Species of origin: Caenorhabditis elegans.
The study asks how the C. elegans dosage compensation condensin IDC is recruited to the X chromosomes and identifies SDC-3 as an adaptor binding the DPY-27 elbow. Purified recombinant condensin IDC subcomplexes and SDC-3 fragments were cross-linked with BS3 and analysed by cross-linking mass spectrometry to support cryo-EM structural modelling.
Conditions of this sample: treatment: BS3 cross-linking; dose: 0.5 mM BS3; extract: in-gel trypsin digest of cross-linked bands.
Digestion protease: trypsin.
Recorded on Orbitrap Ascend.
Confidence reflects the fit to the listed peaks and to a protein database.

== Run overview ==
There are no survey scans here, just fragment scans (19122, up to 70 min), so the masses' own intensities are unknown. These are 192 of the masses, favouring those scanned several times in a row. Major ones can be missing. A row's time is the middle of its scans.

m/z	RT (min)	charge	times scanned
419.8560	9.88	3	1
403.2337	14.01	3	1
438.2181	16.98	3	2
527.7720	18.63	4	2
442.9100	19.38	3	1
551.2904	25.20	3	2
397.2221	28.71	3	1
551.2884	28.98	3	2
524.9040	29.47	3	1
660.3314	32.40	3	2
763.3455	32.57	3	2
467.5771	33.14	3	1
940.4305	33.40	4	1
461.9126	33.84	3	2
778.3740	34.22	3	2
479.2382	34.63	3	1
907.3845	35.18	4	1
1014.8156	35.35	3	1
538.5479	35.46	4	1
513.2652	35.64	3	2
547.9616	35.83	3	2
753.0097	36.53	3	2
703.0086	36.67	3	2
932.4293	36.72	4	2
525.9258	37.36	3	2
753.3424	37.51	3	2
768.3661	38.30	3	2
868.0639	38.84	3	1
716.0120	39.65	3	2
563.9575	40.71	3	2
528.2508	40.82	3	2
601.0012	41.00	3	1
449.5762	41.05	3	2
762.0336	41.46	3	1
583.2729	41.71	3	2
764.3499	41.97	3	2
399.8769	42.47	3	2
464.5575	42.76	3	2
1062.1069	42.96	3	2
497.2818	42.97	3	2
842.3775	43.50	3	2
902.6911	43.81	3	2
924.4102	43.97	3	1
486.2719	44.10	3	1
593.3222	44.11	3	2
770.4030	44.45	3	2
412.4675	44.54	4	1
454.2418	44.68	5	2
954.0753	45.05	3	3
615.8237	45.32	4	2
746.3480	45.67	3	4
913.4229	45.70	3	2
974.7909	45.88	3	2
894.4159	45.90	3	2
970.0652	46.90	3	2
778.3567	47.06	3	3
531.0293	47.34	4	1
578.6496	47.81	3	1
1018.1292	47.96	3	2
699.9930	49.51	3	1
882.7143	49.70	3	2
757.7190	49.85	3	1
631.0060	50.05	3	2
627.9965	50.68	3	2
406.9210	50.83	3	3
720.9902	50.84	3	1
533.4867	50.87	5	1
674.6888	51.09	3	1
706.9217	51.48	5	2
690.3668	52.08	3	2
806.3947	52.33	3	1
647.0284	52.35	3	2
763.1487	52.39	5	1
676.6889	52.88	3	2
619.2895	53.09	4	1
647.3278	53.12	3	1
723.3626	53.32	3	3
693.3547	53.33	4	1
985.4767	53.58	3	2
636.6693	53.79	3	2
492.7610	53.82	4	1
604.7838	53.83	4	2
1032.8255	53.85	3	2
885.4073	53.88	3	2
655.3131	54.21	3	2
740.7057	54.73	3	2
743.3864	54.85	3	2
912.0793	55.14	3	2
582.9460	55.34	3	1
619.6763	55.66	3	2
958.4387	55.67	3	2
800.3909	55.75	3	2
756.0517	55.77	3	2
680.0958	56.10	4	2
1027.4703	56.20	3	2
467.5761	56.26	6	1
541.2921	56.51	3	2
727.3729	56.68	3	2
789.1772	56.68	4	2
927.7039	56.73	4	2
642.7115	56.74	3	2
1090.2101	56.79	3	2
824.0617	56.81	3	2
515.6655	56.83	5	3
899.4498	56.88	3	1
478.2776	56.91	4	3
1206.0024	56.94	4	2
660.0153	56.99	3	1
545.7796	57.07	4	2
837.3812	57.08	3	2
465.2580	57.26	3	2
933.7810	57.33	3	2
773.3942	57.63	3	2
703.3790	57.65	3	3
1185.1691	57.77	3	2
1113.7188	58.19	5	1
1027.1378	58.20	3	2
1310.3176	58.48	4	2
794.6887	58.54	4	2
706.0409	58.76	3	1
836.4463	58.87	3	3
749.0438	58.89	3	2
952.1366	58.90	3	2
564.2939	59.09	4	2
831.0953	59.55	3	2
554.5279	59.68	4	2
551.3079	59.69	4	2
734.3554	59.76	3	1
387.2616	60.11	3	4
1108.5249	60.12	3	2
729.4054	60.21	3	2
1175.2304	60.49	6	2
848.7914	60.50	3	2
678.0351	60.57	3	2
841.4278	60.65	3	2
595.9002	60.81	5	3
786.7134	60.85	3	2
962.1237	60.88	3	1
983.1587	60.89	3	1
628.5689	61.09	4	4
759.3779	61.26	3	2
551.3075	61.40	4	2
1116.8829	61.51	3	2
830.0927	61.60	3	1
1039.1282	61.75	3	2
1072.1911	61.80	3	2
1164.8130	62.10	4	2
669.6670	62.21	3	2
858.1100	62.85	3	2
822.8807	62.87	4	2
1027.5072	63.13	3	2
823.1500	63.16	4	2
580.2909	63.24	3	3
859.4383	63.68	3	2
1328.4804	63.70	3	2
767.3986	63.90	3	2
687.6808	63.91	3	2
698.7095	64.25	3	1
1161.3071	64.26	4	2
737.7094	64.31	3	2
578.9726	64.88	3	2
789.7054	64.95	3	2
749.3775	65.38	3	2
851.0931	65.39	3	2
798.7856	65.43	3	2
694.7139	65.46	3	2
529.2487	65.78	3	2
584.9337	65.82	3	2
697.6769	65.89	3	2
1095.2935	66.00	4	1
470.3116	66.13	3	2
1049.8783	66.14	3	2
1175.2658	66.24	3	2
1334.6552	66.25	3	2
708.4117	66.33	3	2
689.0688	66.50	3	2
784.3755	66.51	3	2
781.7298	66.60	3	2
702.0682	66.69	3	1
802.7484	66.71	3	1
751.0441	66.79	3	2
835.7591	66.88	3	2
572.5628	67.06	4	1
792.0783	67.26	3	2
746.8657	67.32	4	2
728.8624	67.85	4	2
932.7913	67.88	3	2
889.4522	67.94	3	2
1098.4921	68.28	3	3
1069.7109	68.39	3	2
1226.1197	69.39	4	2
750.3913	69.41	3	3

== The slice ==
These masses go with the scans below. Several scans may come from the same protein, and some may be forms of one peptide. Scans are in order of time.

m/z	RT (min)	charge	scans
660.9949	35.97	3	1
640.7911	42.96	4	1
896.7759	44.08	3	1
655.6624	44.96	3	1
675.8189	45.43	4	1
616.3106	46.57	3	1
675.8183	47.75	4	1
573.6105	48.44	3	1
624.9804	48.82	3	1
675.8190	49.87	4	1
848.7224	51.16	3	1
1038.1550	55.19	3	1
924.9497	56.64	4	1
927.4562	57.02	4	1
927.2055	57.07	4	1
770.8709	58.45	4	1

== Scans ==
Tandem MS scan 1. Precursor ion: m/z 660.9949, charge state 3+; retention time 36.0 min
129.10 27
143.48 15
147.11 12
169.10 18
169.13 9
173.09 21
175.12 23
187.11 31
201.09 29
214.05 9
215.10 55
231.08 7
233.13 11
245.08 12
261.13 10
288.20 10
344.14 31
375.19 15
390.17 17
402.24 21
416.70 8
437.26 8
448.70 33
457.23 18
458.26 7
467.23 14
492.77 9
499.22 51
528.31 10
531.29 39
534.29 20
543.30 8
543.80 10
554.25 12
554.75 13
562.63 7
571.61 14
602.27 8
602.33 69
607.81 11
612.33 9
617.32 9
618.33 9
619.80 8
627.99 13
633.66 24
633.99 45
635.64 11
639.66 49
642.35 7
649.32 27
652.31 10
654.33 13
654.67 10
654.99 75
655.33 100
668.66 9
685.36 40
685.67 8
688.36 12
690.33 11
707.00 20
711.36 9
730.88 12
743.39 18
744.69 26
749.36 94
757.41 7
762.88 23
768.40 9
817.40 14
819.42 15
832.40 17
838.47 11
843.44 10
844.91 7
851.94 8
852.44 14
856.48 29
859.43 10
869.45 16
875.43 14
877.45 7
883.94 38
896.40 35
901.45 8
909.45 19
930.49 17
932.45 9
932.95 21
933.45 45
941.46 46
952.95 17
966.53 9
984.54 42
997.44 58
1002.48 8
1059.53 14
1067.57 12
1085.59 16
Peptide: VDELKGTLQTM(ox)M(ox)AENIR
Match confidence: very strong, 99%
Fragment annotation: 173.09 = int. AE-CO | 175.12 = y(1) | 187.11 = a(2) | 201.09 = int. AE | 215.10 = b(2) | 245.08 = int. DE | 288.20 = y(2) | 344.14 = b(3) | 375.19 = y(6)++ | 402.24 = y(3) | 416.70 = y(7)-CH4SO++ | 448.70 = y(7)++ | 457.23 = b(4) | 467.23 = y(8)-CH4SO++ | 492.77 = b(9)++ | 499.22 = y(8)++ | 531.29 = y(4) | 534.29 = b(10)-H2O++ | 543.30 = b(10)++ | 543.80 = b(10)++ M+1 | 554.25 = y(9)-H2O++ | 554.75 = y(9)-NH3++ | 602.33 = y(5) | 607.81 = b(11)-H2O++ | 619.80 = y(10)++ | 639.66 = prec-CH4SO+++ | 642.35 = b(6) | 654.99 = prec-H2O+++ | 655.33 = prec-NH3+++ | 685.36 = y(6)-CH4SO | 690.33 = b(12)++ | 730.88 = y(13)-CH4SO++ | 743.39 = b(7) | 749.36 = y(6) | 762.88 = y(13)++ | 819.42 = y(14)++ | 832.40 = y(7)-CH4SO | 838.47 = b(8)-H2O | 851.94 = y(15)-CH4SO++ | 852.44 = y(15)-CH4SO++ M+1 | 856.48 = b(8) | 875.43 = y(15)-NH3++ | 883.94 = y(15)++ | 896.40 = y(7) | 909.45 = y(16)-CH4SO++ | 932.45 = y(16)-H2O++ | 932.95 = y(16)-NH3++ | 933.45 = y(8)-CH4SO | 941.46 = y(16)++ | 966.53 = b(9)-H2O | 984.54 = b(9) | 997.44 = y(8) | 1067.57 = b(10)-H2O | 1085.59 = b(10)

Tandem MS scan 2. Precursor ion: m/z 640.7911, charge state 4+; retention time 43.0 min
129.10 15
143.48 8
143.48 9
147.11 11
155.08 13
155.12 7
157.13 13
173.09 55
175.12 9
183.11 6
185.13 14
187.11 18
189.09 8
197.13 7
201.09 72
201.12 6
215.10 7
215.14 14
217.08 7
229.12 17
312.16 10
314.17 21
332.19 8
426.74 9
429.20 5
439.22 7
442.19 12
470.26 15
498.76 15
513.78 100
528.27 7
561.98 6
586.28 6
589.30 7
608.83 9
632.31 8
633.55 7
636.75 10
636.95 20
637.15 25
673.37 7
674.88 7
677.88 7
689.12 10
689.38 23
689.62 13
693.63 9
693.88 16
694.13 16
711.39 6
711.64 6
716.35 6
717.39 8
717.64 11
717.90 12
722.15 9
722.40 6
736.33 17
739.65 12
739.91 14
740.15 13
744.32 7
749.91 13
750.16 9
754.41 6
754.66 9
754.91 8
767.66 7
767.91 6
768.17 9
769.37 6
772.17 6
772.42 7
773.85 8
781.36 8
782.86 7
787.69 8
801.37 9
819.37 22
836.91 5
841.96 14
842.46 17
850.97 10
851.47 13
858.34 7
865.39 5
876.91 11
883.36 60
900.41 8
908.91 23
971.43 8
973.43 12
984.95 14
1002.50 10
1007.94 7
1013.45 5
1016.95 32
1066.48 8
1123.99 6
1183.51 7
Peptide: AELDVSESELKDM(ox)TIMM(diox)EQGQK
Match confidence: weak, 60%
Competing matches: AELDVSESELKDM(ox)TIM(diox)MEQGQK [very weak, 25%]; another sequence or form [very weak, 15%]
Fragment annotation under the best match: 129.10 = y(1)-H2O | 147.11 = y(1) | 173.09 = a(2) | 201.09 = b(2) | 314.17 = b(3) | 332.19 = y(3) | 429.20 = b(4) | 442.19 = y(7)++ | 528.27 = b(5) | 589.30 = y(5) | 773.85 = b(14)-H2O++ | 782.86 = b(14)++ | 865.39 = y(14)++ | 876.91 = y(15)-CH4SO++ | 883.36 = y(7) | 908.91 = y(15)++ | 973.43 = y(16)++ | 984.95 = y(17)-CH4SO++ | 1007.94 = y(17)-H2O++ | 1016.95 = y(17)++ | 1066.48 = y(18)++ | 1123.99 = y(19)++

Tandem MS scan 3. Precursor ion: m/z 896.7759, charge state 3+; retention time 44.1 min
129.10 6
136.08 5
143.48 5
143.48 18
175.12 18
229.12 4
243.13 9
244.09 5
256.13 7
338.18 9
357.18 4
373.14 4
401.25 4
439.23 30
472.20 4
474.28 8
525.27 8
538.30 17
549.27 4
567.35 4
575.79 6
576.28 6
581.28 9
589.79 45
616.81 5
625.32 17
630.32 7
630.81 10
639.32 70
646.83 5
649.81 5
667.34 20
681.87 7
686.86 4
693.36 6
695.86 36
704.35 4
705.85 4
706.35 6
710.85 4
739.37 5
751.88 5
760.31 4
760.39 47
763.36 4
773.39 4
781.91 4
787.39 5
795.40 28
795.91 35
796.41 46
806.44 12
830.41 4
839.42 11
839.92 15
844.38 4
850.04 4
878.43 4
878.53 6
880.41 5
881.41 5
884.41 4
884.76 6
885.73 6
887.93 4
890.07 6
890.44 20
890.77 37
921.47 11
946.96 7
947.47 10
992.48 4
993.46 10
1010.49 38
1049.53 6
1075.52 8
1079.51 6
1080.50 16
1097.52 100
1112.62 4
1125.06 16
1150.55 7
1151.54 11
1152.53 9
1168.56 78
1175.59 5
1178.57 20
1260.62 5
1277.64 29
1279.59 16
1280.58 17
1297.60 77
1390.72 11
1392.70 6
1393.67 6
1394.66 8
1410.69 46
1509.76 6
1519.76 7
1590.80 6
Peptide: SK(cm)KYELDQEVIEASNTQEVTYR
Match confidence: weak, 55%
Competing matches: SKK(cm)YELDQEVIEASNTQEVTYR [very weak, 15%]; another sequence or form [very weak, 30%]
Fragment annotation under the best match: 136.08 = immonium Y | 175.12 = y(1) | 229.12 = int. LD | 243.13 = int. EL | 244.09 = int. DQ | 256.13 = b(2)-H2O | 338.18 = y(2) | 357.18 = int. LDQ | 373.14 = int. DQE | 439.23 = y(3) | 472.20 = int. DQEV | 538.30 = y(4) | 549.27 = y(9)++ | 576.28 = y(10)-NH3++ | 581.28 = b(9)-H2O++ | 630.81 = b(10)-H2O++ | 667.34 = y(5) | 705.85 = y(12)++ | 706.35 = y(12)++ M+1 | 751.88 = b(12)-H2O++ | 787.39 = b(13)-H2O++ | 795.40 = y(6) | 796.41 = b(13)++ | 839.92 = b(14)++ | 878.43 = y(7)-H2O | 887.93 = b(15)-H2O++ | 890.77 = prec-H2O+++ | 947.47 = b(16)++ | 992.48 = y(8)-H2O | 993.46 = y(8)-NH3 | 1010.49 = y(8) | 1079.51 = y(9)-H2O | 1080.50 = y(9)-NH3 | 1097.52 = y(9) | 1150.55 = y(10)-H2O | 1151.54 = y(10)-NH3 | 1168.56 = y(10) | 1260.62 = b(10)-H2O | 1279.59 = y(11)-H2O | 1280.58 = y(11)-NH3 | 1297.60 = y(11) | 1393.67 = y(12)-NH3 | 1394.66 = y(12)-NH3 M+1 | 1410.69 = y(12) | 1509.76 = y(13)

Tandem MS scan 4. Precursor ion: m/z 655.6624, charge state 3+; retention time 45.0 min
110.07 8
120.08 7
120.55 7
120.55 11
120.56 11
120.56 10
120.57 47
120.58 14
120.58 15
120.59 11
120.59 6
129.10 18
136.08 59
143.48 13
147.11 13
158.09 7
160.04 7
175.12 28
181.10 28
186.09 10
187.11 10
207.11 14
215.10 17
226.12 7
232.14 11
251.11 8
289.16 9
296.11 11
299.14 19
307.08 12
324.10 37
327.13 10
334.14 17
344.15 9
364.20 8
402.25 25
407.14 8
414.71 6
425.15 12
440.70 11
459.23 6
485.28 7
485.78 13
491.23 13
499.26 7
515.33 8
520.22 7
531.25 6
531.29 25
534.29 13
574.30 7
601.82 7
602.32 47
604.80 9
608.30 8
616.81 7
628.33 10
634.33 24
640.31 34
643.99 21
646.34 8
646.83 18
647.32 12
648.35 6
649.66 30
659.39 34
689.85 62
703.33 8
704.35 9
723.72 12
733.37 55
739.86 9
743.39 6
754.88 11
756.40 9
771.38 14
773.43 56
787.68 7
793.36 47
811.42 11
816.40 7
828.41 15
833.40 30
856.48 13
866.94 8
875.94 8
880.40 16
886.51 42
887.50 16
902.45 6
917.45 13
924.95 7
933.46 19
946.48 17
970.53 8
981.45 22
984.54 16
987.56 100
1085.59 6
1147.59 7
Relative to scan 1, this peptide measures about 16.00 Da lighter. Recurring here: that scan's b(7), b(8), b(9), b(10), y(1), y(3), y(4) and y(5). Moved by the same mass, divided by the ion's charge: that scan's y(6) to 733.37, y(7) to 880.40, y(7)++ to 440.70, y(8) to 981.45, y(8)++ to 491.23.
Peptide: VDELKGTLQTM(ox)MAENIR
Match confidence: very strong, 99%
Fragment annotation: 158.09 = y(1)-NH3 | 175.12 = y(1) | 187.11 = a(2) | 215.10 = b(2) | 344.15 = b(3) | 402.25 = y(3) | 440.70 = y(7)++ | 459.23 = y(8)-CH4SO++ | 491.23 = y(8)++ | 531.29 = y(4) | 534.29 = b(10)-H2O++ | 602.32 = y(5) | 608.30 = b(11)-NH3++ | 616.81 = b(11)++ | 634.33 = prec-CH4SO+++ | 649.66 = prec-H2O+++ | 733.37 = y(6) | 743.39 = b(7) | 754.88 = y(13)++ | 811.42 = y(14)++ | 816.40 = y(7)-CH4SO | 856.48 = b(8) | 866.94 = y(15)-H2O++ | 875.94 = y(15)++ | 880.40 = y(7) | 917.45 = y(8)-CH4SO | 924.95 = y(16)-NH3++ | 933.46 = y(16)++ | 981.45 = y(8) | 984.54 = b(9) | 1085.59 = b(10)

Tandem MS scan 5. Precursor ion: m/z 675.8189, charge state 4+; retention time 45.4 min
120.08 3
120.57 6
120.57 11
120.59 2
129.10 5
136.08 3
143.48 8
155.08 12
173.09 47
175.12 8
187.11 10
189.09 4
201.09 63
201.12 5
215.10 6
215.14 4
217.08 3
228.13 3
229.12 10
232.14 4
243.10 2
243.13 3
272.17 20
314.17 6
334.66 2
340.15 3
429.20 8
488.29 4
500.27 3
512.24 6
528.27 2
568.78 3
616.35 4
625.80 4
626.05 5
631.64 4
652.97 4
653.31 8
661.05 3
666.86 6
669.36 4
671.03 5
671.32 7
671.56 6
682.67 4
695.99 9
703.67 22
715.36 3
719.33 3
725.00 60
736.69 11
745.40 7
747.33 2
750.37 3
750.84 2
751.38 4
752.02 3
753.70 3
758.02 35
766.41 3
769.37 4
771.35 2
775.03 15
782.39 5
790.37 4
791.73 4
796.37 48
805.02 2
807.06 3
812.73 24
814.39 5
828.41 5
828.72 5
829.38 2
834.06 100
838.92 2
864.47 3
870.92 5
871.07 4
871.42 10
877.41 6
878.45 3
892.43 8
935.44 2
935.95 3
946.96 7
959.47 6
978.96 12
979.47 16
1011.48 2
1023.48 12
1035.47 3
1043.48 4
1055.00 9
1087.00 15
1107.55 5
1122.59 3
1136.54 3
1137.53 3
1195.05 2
Peptide: AELDVSESELKDM(ox)TIMM(ox)EQGQKR
Match confidence: very strong, 98%
Fragment annotation: 173.09 = a(2) | 175.12 = y(1) | 187.11 = int. VS | 189.09 = int. SE-CO | 201.09 = b(2) | 201.12 = int. LD-CO | 215.10 = int. DV | 215.14 = int. TI | 217.08 = int. SE | 229.12 = int. LD | 243.13 = int. EL | 314.17 = b(3) | 429.20 = b(4) | 488.29 = y(4) | 500.27 = a(5) | 512.24 = y(8)++ | 528.27 = b(5) | 568.78 = y(9)++ | 616.35 = y(5) | 625.80 = y(21)++++ | 626.05 = y(21)++++ M+1 | 652.97 = y(16)+++ | 653.31 = y(16)+++ M+1 | 671.32 = prec-H2O++++ | 671.56 = prec-NH3++++ | 695.99 = y(17)+++ | 725.00 = y(18)+++ | 745.40 = y(6) | 758.02 = y(19)+++ | 782.39 = y(13)-CH4SO++ | 796.37 = y(20)+++ | 814.39 = y(13)++ | 834.06 = y(21)+++ | 838.92 = y(14)-CH4SO++ | 870.92 = y(14)++ | 892.43 = y(7) | 935.44 = y(15)++ | 935.95 = y(15)++ M+1 | 946.96 = y(16)-CH4SO++ | 959.47 = y(8)-CH4SO | 978.96 = y(16)++ | 1011.48 = y(17)-CH4SO++ | 1023.48 = y(8) | 1043.48 = y(17)++ | 1055.00 = y(18)-CH4SO++ | 1087.00 = y(18)++

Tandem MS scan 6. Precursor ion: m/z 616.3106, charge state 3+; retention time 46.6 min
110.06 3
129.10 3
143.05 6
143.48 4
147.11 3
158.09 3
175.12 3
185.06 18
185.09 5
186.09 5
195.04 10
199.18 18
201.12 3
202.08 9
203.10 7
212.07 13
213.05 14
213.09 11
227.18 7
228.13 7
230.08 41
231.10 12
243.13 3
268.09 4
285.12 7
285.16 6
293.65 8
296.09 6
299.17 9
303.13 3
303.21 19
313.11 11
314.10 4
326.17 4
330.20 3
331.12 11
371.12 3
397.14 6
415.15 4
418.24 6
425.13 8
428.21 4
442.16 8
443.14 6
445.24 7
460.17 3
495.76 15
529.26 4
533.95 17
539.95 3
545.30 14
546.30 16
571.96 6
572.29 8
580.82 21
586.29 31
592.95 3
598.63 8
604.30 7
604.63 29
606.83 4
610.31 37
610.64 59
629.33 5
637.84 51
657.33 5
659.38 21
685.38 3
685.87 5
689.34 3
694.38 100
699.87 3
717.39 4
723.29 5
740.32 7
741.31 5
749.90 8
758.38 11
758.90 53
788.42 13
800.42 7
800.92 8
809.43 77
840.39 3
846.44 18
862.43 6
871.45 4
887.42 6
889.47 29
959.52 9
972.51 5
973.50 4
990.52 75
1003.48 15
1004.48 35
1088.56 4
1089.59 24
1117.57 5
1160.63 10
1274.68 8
Peptide: DNTELNAVTTELQDRK
Match confidence: very strong, 99%
Fragment annotation: 129.10 = y(1)-H2O | 147.11 = y(1) | 158.09 = int. NA-CO | 185.09 = int. TT-H2O | 186.09 = int. NA | 201.12 = int. VT | 202.08 = a(2) | 203.10 = int. TT | 212.07 = b(2)-H2O | 213.05 = b(2)-NH3 | 213.09 = int. TE-H2O | 228.13 = int. LN | 230.08 = b(2) | 231.10 = int. TE | 243.13 = int. EL | 285.16 = int. NAV | 299.17 = int. LNA | 303.13 = a(3) | 303.21 = y(2) | 313.11 = b(3)-H2O | 314.10 = b(3)-NH3 | 330.20 = y(5)++ | 331.12 = b(3) | 418.24 = y(3) | 428.21 = int. ELNA | 442.16 = b(4)-H2O | 443.14 = b(4)-NH3 | 445.24 = y(7)++ | 460.17 = b(4) | 495.76 = y(8)++ | 539.95 = y(14)+++ | 545.30 = y(9)++ | 546.30 = y(4) | 580.82 = y(10)++ | 610.31 = prec-H2O+++ | 610.64 = prec-NH3+++ | 629.33 = y(11)-NH3++ | 637.84 = y(11)++ | 659.38 = y(5) | 685.38 = y(12)-H2O++ | 685.87 = y(12)-NH3++ | 694.38 = y(12)++ | 740.32 = b(7)-H2O | 741.31 = b(7)-NH3 | 749.90 = y(13)-H2O++ | 758.90 = y(13)++ | 788.42 = y(6) | 800.42 = y(14)-H2O++ | 800.92 = y(14)-NH3++ | 809.43 = y(14)++ | 889.47 = y(7) | 972.51 = y(8)-H2O | 973.50 = y(8)-NH3 | 990.52 = y(8) | 1089.59 = y(9) | 1160.63 = y(10) | 1274.68 = y(11)

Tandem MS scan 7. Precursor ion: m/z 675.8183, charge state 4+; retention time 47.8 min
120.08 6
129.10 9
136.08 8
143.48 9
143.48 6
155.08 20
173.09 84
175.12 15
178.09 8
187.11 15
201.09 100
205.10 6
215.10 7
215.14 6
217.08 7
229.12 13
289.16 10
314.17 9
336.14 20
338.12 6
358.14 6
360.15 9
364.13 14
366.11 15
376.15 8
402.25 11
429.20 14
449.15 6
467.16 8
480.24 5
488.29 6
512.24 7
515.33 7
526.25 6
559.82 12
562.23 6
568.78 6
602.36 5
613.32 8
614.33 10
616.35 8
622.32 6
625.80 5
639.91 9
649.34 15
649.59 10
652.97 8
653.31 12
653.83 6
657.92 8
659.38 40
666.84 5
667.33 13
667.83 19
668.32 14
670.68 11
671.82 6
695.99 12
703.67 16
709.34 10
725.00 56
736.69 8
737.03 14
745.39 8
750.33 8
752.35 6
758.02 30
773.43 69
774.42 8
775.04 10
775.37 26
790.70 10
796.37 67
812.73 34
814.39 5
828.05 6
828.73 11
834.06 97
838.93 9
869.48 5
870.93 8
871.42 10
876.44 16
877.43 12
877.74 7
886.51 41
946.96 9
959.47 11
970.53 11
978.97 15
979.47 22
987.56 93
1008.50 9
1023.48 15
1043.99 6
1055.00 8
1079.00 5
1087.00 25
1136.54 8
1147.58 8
Same precursor as scan 5, but 2 min later. A modification may sit on another residue here, which would move the fragments between the two sites. Shared peaks include that scan's y(16)+++, y(17)+++, y(18)++, y(18)+++, y(19)+++, y(20)+++, y(21)+++ and y(21)++++.
Peptide: AELDVSESELKDM(ox)TIM(ox)MEQGQKR
Match confidence: strong, 95%
Fragment annotation: 173.09 = a(2) | 175.12 = y(1) | 201.09 = b(2) | 314.17 = b(3) | 429.20 = b(4) | 480.24 = y(8)-CH4SO++ | 488.29 = y(4) | 512.24 = y(8)++ | 568.78 = y(9)++ | 616.35 = y(5) | 625.80 = y(21)++++ | 652.97 = y(16)+++ | 653.31 = y(16)+++ M+1 | 695.99 = y(17)+++ | 725.00 = y(18)+++ | 745.39 = y(6) | 750.33 = y(12)++ | 758.02 = y(19)+++ | 796.37 = y(20)+++ | 814.39 = y(13)++ | 834.06 = y(21)+++ | 838.93 = y(14)-CH4SO++ | 870.93 = y(14)++ | 876.44 = y(7) | 946.96 = y(16)-CH4SO++ | 959.47 = y(8)-CH4SO | 978.97 = y(16)++ | 979.47 = y(16)++ M+1 | 1023.48 = y(8) | 1055.00 = y(18)-CH4SO++ | 1087.00 = y(18)++ | 1136.54 = y(9)

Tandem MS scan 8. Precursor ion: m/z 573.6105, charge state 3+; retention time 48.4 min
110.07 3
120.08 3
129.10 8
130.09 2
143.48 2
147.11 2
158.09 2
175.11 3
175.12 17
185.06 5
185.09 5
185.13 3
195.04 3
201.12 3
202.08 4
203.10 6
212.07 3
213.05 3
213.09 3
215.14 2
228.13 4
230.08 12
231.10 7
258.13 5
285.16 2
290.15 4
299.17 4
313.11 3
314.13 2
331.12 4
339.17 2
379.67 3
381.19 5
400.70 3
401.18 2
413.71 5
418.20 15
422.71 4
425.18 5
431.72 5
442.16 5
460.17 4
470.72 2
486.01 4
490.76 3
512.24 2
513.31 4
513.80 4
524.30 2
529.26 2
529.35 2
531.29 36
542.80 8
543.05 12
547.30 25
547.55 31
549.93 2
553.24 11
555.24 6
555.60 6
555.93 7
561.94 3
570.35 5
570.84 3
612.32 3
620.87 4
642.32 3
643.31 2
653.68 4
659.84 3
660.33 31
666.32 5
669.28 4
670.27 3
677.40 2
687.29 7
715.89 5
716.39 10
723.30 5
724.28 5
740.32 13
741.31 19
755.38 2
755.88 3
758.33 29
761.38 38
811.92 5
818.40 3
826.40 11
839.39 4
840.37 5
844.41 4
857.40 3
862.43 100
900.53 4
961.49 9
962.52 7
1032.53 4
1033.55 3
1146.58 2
Against scan 6, this peptide measures about 128.10 Da lighter. Recurring here: scan 6's b(2), b(3) and b(4). Moved by the same mass: that scan's y(2) to 175.12 (y(1) here), y(3) to 290.15 (y(2) here), y(4) to 418.20 (y(3) here), y(5) to 531.29 (y(4) here), y(6) to 660.33 (y(5) here).
Peptide: DNTELNAVTTELQDR
Match confidence: very strong, 99%
Fragment annotation: 158.09 = y(1)-NH3 | 175.11 = int. TT-CO | 175.12 = y(1) | 185.09 = int. TT-H2O | 201.12 = int. VT | 202.08 = a(2) | 203.10 = int. TT | 212.07 = b(2)-H2O | 213.05 = b(2)-NH3 | 213.09 = int. TE-H2O | 228.13 = int. LN | 230.08 = b(2) | 231.10 = int. TE | 285.16 = int. NAV | 290.15 = y(2) | 299.17 = int. LNA | 313.11 = b(3)-H2O | 331.12 = b(3) | 381.19 = y(6)++ | 401.18 = y(3)-NH3 | 418.20 = y(3) | 422.71 = y(7)-H2O++ | 431.72 = y(7)++ | 442.16 = b(4)-H2O | 460.17 = b(4) | 531.29 = y(4) | 555.24 = b(5)-H2O | 642.32 = y(5)-H2O | 660.33 = y(5) | 669.28 = b(6)-H2O | 670.27 = b(6)-NH3 | 687.29 = b(6) | 740.32 = b(7)-H2O | 741.31 = b(7)-NH3 | 758.33 = b(7) | 761.38 = y(6) | 839.39 = b(8)-H2O | 840.37 = b(8)-NH3 | 844.41 = y(7)-H2O | 857.40 = b(8) | 862.43 = y(7) | 961.49 = y(8) | 1032.53 = y(9) | 1146.58 = y(10)

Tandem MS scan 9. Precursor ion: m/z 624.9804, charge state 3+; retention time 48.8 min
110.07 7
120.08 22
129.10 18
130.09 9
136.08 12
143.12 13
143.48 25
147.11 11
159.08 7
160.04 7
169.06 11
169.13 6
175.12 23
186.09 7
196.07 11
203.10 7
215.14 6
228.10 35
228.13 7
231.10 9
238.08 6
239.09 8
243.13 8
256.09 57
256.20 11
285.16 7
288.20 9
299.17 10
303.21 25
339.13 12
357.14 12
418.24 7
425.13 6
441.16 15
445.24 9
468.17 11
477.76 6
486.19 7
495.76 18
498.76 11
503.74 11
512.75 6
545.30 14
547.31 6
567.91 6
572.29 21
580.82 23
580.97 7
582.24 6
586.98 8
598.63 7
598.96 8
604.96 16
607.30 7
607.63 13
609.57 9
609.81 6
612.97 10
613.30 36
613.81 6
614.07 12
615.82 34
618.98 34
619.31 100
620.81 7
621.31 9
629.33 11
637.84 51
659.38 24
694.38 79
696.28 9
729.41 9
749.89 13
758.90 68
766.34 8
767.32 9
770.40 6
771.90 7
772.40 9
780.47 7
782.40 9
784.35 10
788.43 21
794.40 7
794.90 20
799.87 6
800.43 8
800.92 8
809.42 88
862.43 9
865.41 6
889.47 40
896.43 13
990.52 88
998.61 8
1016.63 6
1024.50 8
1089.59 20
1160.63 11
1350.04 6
Relative to scan 6, this peptide measures about 26.01 Da heavier. Shared peaks include scan 6's y(9), y(9)++, y(10), y(10)++, y(11)++, y(12)++, y(13)++ and y(14)++. Moved by the same mass: scan 6's b(2) to 256.09, b(3) to 357.14, b(4) to 486.19.
Peptide: (+26)-DNTELNAVTTELQDRK
Match confidence: weak, 60%
Competing matches: another sequence or form [weak, 40%]
Fragment annotation: 129.10 = y(1)-H2O | 130.09 = y(1)-NH3 | 147.11 = y(1) | 186.09 = int. NA | 203.10 = int. TT | 215.14 = int. EL-CO | 228.10 = a(2) | 228.13 = int. LN | 231.10 = int. TE | 238.08 = b(2)-H2O | 243.13 = int. EL | 256.09 = b(2) | 285.16 = int. NAV | 299.17 = int. LNA | 303.21 = y(2) | 339.13 = b(3)-H2O | 357.14 = b(3) | 418.24 = y(3) | 445.24 = y(7)++ | 468.17 = b(4)-H2O | 486.19 = b(4) | 495.76 = y(8)++ | 545.30 = y(9)++ | 580.82 = y(10)++ | 582.24 = b(5)-NH3 | 618.98 = prec-H2O+++ | 619.31 = prec-NH3+++ | 637.84 = y(11)++ | 659.38 = y(5) | 694.38 = y(12)++ | 696.28 = b(6)-NH3 | 749.89 = y(13)-H2O++ | 758.90 = y(13)++ | 766.34 = b(7)-H2O | 767.32 = b(7)-NH3 | 784.35 = b(7) | 788.43 = y(6) | 800.43 = y(14)-H2O++ | 800.92 = y(14)-NH3++ | 809.42 = y(14)++ | 889.47 = y(7) | 990.52 = y(8) | 1089.59 = y(9) | 1160.63 = y(10)

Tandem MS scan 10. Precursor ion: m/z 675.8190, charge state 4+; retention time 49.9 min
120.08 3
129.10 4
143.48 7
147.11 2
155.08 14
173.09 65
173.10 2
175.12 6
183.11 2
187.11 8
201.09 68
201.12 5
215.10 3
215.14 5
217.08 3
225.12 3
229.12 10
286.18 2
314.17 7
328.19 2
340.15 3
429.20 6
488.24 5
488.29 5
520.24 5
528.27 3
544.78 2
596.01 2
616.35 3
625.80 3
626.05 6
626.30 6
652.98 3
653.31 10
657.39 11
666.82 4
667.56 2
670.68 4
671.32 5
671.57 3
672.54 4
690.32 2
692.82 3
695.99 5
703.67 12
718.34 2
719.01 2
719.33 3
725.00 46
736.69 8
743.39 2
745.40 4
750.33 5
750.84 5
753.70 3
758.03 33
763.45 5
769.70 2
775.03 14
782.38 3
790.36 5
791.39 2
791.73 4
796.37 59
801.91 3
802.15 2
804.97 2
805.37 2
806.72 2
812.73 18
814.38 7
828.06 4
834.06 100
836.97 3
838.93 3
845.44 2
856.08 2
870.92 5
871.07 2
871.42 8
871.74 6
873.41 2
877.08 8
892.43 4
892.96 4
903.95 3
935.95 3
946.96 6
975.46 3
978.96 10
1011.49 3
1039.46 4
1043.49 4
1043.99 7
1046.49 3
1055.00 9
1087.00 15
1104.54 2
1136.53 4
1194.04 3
The same precursor as scan 5, but 4 min later. A modification may sit on another residue here, which would move the fragments between the two sites. Recurring here: that scan's y(17)++, y(17)+++, y(18)++, y(18)+++, y(19)+++, y(20)+++, y(21)+++ and y(21)++++.
Peptide: AELDVSESELKDMTIM(ox)M(ox)EQGQKR
Match confidence: very strong, 98%
Fragment annotation: 173.09 = a(2) | 175.12 = y(1) | 187.11 = int. VS | 201.09 = b(2) | 201.12 = int. LD-CO | 215.10 = int. DV | 215.14 = int. TI | 217.08 = int. SE | 229.12 = int. LD | 286.18 = a(3) | 314.17 = b(3) | 328.19 = int. LDV | 429.20 = b(4) | 488.24 = y(8)-CH4SO++ | 488.29 = y(4) | 520.24 = y(8)++ | 528.27 = b(5) | 616.35 = y(5) | 625.80 = y(21)++++ | 626.05 = y(21)++++ M+1 | 652.98 = y(16)+++ | 671.32 = prec-H2O++++ | 671.57 = prec-H2O++++ M+1 | 692.82 = y(11)++ | 695.99 = y(17)+++ | 725.00 = y(18)+++ | 745.40 = y(6) | 758.03 = y(19)+++ | 782.38 = y(13)-CH4SO++ | 796.37 = y(20)+++ | 805.37 = y(13)-H2O++ | 814.38 = y(13)++ | 834.06 = y(21)+++ | 838.93 = y(14)-CH4SO++ | 870.92 = y(14)++ | 871.42 = y(14)++ M+1 | 877.08 = y(22)+++ | 892.43 = y(7) | 946.96 = y(16)-CH4SO++ | 975.46 = y(8)-CH4SO | 978.96 = y(16)++ | 1011.49 = y(17)-CH4SO++ | 1039.46 = y(8) | 1043.49 = y(17)++ | 1043.99 = y(17)++ M+1 | 1055.00 = y(18)-CH4SO++ | 1087.00 = y(18)++ | 1104.54 = y(19)-CH4SO++ | 1136.53 = y(19)++ | 1194.04 = y(20)++

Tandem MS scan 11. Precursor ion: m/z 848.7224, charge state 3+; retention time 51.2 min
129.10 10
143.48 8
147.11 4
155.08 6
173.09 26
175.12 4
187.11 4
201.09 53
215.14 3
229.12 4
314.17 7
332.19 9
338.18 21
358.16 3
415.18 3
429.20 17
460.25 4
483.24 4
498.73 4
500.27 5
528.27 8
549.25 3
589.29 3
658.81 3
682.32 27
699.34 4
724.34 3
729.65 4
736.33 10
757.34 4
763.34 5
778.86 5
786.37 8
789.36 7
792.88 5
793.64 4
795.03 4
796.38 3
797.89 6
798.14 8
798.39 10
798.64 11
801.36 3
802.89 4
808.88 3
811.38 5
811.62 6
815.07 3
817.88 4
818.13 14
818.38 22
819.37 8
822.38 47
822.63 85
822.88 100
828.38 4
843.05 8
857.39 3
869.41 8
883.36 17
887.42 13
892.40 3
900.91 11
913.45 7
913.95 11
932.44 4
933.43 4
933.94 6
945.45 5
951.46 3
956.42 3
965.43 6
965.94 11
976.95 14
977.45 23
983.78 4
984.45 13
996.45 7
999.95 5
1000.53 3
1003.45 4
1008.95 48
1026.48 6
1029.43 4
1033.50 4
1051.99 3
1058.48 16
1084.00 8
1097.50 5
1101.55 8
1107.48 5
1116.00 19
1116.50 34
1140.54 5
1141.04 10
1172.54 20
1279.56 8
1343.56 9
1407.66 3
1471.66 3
Compared with scan 7, the neutral mass is about 156.10 Da lighter. Shared peaks include scan 7's b(2), b(3) and b(4). Moved by the same mass, divided by the ion's charge: scan 7's y(4) to 332.19 (y(3) here), y(5) to 460.25 (y(4) here), y(6) to 589.29 (y(5) here), y(14)++ to 792.88 (y(13)++ here), y(16)++ to 900.91 (y(15)++ here).
Peptide: AELDVSESELKDMTIM(ox)M(ox)EQGQK
Match confidence: very strong, 99%
Fragment annotation: 129.10 = y(1)-H2O | 147.11 = y(1) | 173.09 = a(2) | 187.11 = int. VS | 201.09 = b(2) | 215.14 = int. TI | 229.12 = int. LD | 314.17 = b(3) | 332.19 = y(3) | 358.16 = int. ELD | 429.20 = b(4) | 460.25 = y(4) | 498.73 = y(8)++ | 500.27 = a(5) | 528.27 = b(5) | 549.25 = y(9)++ | 589.29 = y(5) | 658.81 = b(12)++ | 736.33 = y(6) | 792.88 = y(13)++ | 819.37 = y(7)-CH4SO | 822.88 = b(15)-NH3++ | 843.05 = prec-NH3+++ | 857.39 = y(14)++ | 883.36 = y(7) | 892.40 = y(15)-NH3++ | 900.91 = y(15)++ | 933.43 = y(16)-CH4SO++ | 933.94 = y(16)-CH4SO++ M+1 | 956.42 = y(16)-H2O++ | 965.43 = y(16)++ | 965.94 = y(16)++ M+1 | 976.95 = y(17)-CH4SO++ | 977.45 = y(17)-CH4SO++ M+1 | 996.45 = y(8) | 999.95 = y(17)-H2O++ | 1008.95 = y(17)++ | 1026.48 = y(18)-CH4SO++ | 1033.50 = y(9)-CH4SO | 1058.48 = y(18)++ | 1084.00 = y(19)-CH4SO++ | 1097.50 = y(9) | 1107.48 = y(19)-NH3++ | 1116.00 = y(19)++ | 1116.50 = y(19)++ M+1 | 1140.54 = y(20)-CH4SO++ | 1141.04 = y(20)-CH4SO++ M+1 | 1172.54 = y(20)++ | 1279.56 = y(11)-CH4SO | 1343.56 = y(11) | 1407.66 = y(12)-CH4SO | 1471.66 = y(12)

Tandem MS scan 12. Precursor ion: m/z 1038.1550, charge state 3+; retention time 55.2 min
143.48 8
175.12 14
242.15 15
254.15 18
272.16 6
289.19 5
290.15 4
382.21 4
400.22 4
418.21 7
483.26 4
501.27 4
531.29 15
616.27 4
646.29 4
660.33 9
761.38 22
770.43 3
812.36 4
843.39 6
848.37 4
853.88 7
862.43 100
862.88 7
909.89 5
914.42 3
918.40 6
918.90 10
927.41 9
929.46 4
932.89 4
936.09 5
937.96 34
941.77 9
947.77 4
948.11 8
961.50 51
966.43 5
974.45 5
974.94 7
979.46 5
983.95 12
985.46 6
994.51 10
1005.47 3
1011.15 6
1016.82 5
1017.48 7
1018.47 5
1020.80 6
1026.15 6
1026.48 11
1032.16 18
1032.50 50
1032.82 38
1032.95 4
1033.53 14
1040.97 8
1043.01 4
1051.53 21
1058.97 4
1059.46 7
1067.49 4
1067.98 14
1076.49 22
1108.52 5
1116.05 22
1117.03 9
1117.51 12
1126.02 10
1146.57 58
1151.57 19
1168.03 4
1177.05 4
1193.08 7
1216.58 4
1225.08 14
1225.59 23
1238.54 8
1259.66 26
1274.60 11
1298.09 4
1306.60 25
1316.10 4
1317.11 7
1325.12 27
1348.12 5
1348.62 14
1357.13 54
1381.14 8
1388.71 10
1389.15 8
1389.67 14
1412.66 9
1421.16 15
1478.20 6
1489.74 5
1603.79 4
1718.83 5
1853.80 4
Against scan 8, this peptide measures about 1393.63 Da heavier. The peaks in common include that scan's y(2), y(3), y(4), y(5), y(6), y(7), y(8) and y(10). Shifted by that mass: that scan's b(4) to 1853.80 (b(16) here).
Peptide: GTLQTM(diox)M(ox)AENIRDNTELNAVTTELQDR
Match confidence: strong, 90%
Fragment annotation: 175.12 = y(1) | 242.15 = int. LQ | 254.15 = b(3)-H2O | 272.16 = b(3) | 290.15 = y(2) | 382.21 = b(4)-H2O | 400.22 = b(4) | 418.21 = y(3) | 483.26 = b(5)-H2O | 501.27 = b(5) | 531.29 = y(4) | 646.29 = b(6)-H2O | 660.33 = y(5) | 761.38 = y(6) | 812.36 = b(14)++ | 853.88 = b(15)-H2O++ | 862.43 = y(7) | 862.88 = b(15)++ | 918.40 = b(16)-H2O++ | 918.90 = b(16)-NH3++ | 927.41 = b(16)++ | 929.46 = y(16)-NH3++ | 937.96 = y(16)++ | 947.77 = y(24)+++ | 948.11 = y(24)+++ M+1 | 961.50 = y(8) | 974.94 = b(17)-H2O++ | 983.95 = b(17)++ | 985.46 = y(25)+++ | 994.51 = y(17)++ | 1016.82 = prec-CH4SO+++ | 1032.16 = prec-H2O+++ | 1032.50 = prec-H2O+++ M+1 | 1040.97 = b(18)++ | 1043.01 = y(18)-NH3++ | 1051.53 = y(18)++ | 1067.49 = b(19)-H2O++ | 1067.98 = b(19)-NH3++ | 1076.49 = b(19)++ | 1116.05 = y(19)++ | 1117.51 = b(20)-NH3++ | 1126.02 = b(20)++ | 1146.57 = y(10) | 1151.57 = y(20)++ | 1168.03 = b(21)-NH3++ | 1193.08 = y(21)-CH4SO++ | 1216.58 = y(21)-NH3++ | 1225.08 = y(21)++ | 1225.59 = y(21)++ M+1 | 1238.54 = b(11) | 1259.66 = y(11) | 1274.60 = y(22)-CH4SO++ | 1298.09 = y(22)-NH3++ | 1306.60 = y(22)++ | 1325.12 = y(23)-CH4SO++ | 1357.13 = y(23)++ | 1388.71 = y(12) | 1389.15 = y(24)-CH4SO++ | 1421.16 = y(24)++ | 1489.74 = y(13) | 1603.79 = y(14) | 1718.83 = y(15) | 1853.80 = b(16)

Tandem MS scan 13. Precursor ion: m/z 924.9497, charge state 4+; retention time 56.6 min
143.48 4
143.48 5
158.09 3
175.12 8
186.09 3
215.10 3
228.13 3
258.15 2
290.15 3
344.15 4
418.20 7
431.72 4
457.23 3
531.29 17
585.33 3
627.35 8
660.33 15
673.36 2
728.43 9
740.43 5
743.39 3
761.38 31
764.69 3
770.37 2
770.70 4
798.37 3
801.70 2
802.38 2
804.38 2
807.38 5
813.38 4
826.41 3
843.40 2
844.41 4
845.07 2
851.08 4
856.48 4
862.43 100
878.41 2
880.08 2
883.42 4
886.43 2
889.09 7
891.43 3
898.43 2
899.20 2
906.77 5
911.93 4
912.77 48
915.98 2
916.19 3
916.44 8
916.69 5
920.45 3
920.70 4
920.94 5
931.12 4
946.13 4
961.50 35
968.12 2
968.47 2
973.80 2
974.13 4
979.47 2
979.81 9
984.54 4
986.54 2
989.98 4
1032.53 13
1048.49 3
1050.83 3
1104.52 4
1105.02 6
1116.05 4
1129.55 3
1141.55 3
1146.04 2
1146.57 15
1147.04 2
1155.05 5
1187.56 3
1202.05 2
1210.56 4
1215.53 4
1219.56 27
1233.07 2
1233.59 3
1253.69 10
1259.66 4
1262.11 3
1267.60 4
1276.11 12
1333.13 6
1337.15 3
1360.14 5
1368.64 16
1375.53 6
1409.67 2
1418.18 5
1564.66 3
Compared with scan 12, the neutral mass is about 584.33 Da heavier. Shared peaks include that scan's y(4), y(5), y(6), y(7), y(8), y(10), y(11) and y(19)++. Shifted by that mass, divided by the ion's charge: scan 12's b(3) to 856.48 (b(8) here), b(4) to 984.54 (b(9) here), b(14)++ to 1104.52 (b(19)++ here), b(15)++ to 1155.05 (b(20)++ here), b(16)++ to 1219.56 (b(21)++ here).
Peptide: VDELKGTLQTM(ox)M(diox)AENIRDNTELNAVTTELQDR
Match confidence: strong, 85%
Competing matches: another sequence or form [very weak, 15%]
Fragment annotation: 158.09 = y(1)-NH3 | 175.12 = y(1) | 186.09 = int. NA | 215.10 = b(2) | 228.13 = int. NI | 290.15 = y(2) | 344.15 = b(3) | 418.20 = y(3) | 431.72 = y(7)++ | 457.23 = b(4) | 531.29 = y(4) | 585.33 = b(5) | 660.33 = y(5) | 743.39 = b(7) | 761.38 = y(6) | 770.37 = b(20)+++ | 770.70 = b(20)+++ M+1 | 798.37 = b(14)++ | 813.38 = b(21)+++ | 851.08 = b(22)+++ | 856.48 = b(8) | 862.43 = y(7) | 889.09 = b(23)+++ | 911.93 = b(16)++ | 912.77 = b(24)+++ | 920.45 = prec-H2O++++ | 920.70 = prec-NH3++++ | 920.94 = prec-NH3++++ M+1 | 961.50 = y(8) | 979.47 = b(26)+++ | 984.54 = b(9) | 989.98 = b(17)++ | 1032.53 = y(9) | 1104.52 = b(19)++ | 1105.02 = b(19)++ M+1 | 1116.05 = y(19)++ | 1129.55 = y(10)-NH3 | 1146.04 = b(20)-H2O++ | 1146.57 = y(10) | 1155.05 = b(20)++ | 1210.56 = b(21)-H2O++ | 1219.56 = b(21)++ | 1259.66 = y(11) | 1267.60 = b(22)-NH3++ | 1276.11 = b(22)++ | 1333.13 = b(23)++ | 1360.14 = b(24)-NH3++ | 1368.64 = b(24)++ | 1409.67 = b(25)-NH3++ | 1418.18 = b(25)++

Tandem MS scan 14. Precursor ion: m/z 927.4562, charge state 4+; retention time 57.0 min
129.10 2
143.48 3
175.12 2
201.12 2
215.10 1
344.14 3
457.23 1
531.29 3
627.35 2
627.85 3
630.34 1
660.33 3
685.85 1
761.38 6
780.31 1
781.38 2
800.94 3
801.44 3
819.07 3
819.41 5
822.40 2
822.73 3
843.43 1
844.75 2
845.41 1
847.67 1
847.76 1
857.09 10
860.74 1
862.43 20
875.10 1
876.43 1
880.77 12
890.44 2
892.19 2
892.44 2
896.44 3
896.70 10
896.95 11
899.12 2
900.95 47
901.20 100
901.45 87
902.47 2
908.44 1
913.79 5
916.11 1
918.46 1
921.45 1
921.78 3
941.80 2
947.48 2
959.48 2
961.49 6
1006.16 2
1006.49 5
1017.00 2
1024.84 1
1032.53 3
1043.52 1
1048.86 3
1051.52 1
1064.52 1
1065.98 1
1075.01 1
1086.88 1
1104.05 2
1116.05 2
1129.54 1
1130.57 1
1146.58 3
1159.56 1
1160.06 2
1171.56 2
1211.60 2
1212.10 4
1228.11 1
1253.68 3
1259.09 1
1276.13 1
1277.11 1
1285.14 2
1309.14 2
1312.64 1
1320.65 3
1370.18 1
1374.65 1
Peptide: VDELK(ac)GTLQTM(ox)MAENIRDNTELNAVTTELQDR
Match confidence: very weak, 20%
Competing matches: VDELK(ac)GTLQTMM(ox)AENIRDNTELNAVTTELQDR [very weak, 20%]; another sequence or form [weak, 60%]
Fragment annotation under the best match: 175.12 = y(1) | 215.10 = b(2) | 344.14 = b(3) | 457.23 = b(4) | 531.29 = y(4) | 660.33 = y(5) | 685.85 = y(12)-H2O++ | 761.38 = y(6) | 845.41 = y(7)-NH3 | 860.74 = y(22)+++ | 862.43 = y(7) | 892.44 = b(23)+++ | 908.44 = b(16)-NH3++ | 916.11 = b(24)+++ | 961.49 = y(8) | 1032.53 = y(9) | 1051.52 = y(18)++ | 1116.05 = y(19)++ | 1129.54 = y(10)-NH3 | 1146.58 = y(10) | 1160.06 = b(20)++

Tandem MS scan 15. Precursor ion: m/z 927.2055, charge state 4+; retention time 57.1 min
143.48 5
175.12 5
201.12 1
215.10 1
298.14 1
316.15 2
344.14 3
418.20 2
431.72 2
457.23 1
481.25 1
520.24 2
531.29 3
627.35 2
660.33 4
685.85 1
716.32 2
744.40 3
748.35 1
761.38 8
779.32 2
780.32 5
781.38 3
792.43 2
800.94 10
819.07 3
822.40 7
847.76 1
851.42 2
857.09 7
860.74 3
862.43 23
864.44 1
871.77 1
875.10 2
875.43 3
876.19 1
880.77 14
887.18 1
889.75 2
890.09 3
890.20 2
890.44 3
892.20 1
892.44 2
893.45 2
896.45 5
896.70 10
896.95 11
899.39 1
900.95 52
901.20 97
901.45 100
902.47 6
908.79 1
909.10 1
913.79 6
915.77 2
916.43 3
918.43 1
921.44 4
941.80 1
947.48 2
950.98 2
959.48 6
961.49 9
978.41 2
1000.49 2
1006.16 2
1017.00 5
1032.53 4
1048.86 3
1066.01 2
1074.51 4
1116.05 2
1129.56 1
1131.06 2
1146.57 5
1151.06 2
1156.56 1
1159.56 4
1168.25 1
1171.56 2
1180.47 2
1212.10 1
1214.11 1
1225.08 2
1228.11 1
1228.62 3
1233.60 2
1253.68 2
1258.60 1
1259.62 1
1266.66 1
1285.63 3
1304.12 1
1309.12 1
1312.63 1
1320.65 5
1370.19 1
Peptide: VDELK(cam)GTLQTMMAENIRDNTELNAVTTELQDR
Match confidence: very weak, 25%
Competing matches: another sequence or form [moderate, 75%]
Fragment annotation: 175.12 = y(1) | 215.10 = b(2) | 316.15 = a(3) | 344.14 = b(3) | 418.20 = y(3) | 431.72 = y(7)++ | 457.23 = b(4) | 481.25 = y(8)++ | 531.29 = y(4) | 660.33 = y(5) | 685.85 = y(12)-H2O++ | 761.38 = y(6) | 862.43 = y(7) | 915.77 = b(24)+++ | 961.49 = y(8) | 1032.53 = y(9) | 1116.05 = y(19)++ | 1146.57 = y(10) | 1151.06 = b(20)-NH3++ | 1159.56 = b(20)++

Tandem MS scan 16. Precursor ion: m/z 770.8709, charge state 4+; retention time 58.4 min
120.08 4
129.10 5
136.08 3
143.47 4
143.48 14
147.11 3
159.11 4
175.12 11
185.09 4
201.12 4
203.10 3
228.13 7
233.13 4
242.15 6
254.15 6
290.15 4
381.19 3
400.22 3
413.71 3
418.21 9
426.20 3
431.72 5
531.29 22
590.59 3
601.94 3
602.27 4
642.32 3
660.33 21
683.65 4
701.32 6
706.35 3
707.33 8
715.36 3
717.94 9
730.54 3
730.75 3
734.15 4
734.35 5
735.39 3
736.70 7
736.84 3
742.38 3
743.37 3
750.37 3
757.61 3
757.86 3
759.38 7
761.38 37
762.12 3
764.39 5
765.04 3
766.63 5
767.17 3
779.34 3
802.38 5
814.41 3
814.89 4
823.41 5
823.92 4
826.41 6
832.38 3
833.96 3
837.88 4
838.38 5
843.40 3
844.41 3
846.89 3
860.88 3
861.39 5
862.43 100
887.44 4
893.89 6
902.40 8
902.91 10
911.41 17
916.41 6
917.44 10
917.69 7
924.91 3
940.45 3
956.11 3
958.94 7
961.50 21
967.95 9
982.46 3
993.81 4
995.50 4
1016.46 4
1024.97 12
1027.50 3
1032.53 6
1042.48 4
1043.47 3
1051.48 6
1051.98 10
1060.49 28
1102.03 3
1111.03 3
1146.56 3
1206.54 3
Relative to scan 12, this peptide measures about 31.99 Da lighter. The peaks in common include that scan's y(2), y(3), y(4), y(5), y(6), y(7), y(8) and y(10). Shifted by that mass, divided by the ion's charge: scan 12's b(11) to 1206.54, b(15)++ to 846.89, b(16)++ to 911.41, b(17)++ to 967.95, b(18)++ to 1024.97.
Peptide: GTLQTM(ox)MAENIRDNTELNAVTTELQDR
Match confidence: weak, 55%
Competing matches: GTLQTMM(ox)AENIRDNTELNAVTTELQDR [weak, 45%]
Fragment annotation under the best match: 175.12 = y(1) | 185.09 = int. TT-H2O | 201.12 = int. VT | 203.10 = int. TT | 228.13 = int. NI | 242.15 = int. LQ | 254.15 = b(3)-H2O | 290.15 = y(2) | 381.19 = y(6)++ | 400.22 = b(4) | 418.21 = y(3) | 431.72 = y(7)++ | 531.29 = y(4) | 642.32 = y(5)-H2O | 660.33 = y(5) | 743.37 = y(6)-H2O | 761.38 = y(6) | 779.34 = b(7) | 832.38 = b(8)-H2O | 837.88 = b(15)-H2O++ | 838.38 = b(15)-NH3++ | 844.41 = y(7)-H2O | 846.89 = b(15)++ | 862.43 = y(7) | 902.40 = b(16)-H2O++ | 902.91 = b(16)-H2O++ M+1 | 911.41 = b(16)++ | 958.94 = b(17)-H2O++ | 961.50 = y(8) | 967.95 = b(17)++ | 1016.46 = b(18)-NH3++ | 1024.97 = b(18)++ | 1027.50 = prec+++ | 1032.53 = y(9) | 1051.48 = b(19)-H2O++ | 1051.98 = b(19)-NH3++ | 1060.49 = b(19)++ | 1146.56 = y(10) | 1206.54 = b(11)

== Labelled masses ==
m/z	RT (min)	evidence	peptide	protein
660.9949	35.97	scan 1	VDELKGTLQTM(ox)M(ox)AENIR	dpy-27
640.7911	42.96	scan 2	AELDVSESELKDM(ox)TIMM(diox)EQGQK (site uncertain)	dpy-27
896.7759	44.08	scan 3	SK(cm)KYELDQEVIEASNTQEVTYR (uncertain)	dpy-27, if the peptide is right
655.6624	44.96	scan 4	VDELKGTLQTM(ox)MAENIR	dpy-27
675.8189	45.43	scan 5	AELDVSESELKDM(ox)TIMM(ox)EQGQKR	dpy-27
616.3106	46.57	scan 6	DNTELNAVTTELQDRK	dpy-27
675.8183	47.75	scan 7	AELDVSESELKDM(ox)TIM(ox)MEQGQKR	dpy-27
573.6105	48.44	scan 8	DNTELNAVTTELQDR	dpy-27
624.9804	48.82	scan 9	(+26)-DNTELNAVTTELQDRK (uncertain)	dpy-27, if the peptide is right
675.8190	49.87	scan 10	AELDVSESELKDMTIM(ox)M(ox)EQGQKR	dpy-27
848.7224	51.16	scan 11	AELDVSESELKDMTIM(ox)M(ox)EQGQK	dpy-27
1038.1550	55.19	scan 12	GTLQTM(diox)M(ox)AENIRDNTELNAVTTELQDR	dpy-27
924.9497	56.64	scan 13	VDELKGTLQTM(ox)M(diox)AENIRDNTELNAVTTELQDR	dpy-27
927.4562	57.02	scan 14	VDELK(ac)GTLQTM(ox)MAENIRDNTELNAVTTELQDR (only a guess)	dpy-27, if the peptide is right
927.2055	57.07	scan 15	VDELK(cam)GTLQTMMAENIRDNTELNAVTTELQDR (only a guess)	dpy-27, if the peptide is right
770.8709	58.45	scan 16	GTLQTM(ox)MAENIRDNTELNAVTTELQDR (site uncertain)	dpy-27

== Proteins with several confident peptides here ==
- Scans 1, 2, 4, 5, 6, 7, 8, 10, 11, 12, 13 and 16: 7 peptides of Chromosome condensation protein dpy-27 (dpy-27, P48996). These scans cover residues 506-561 of its 1469 residues. Scans 3, 9, 14 and 15 may belong here too.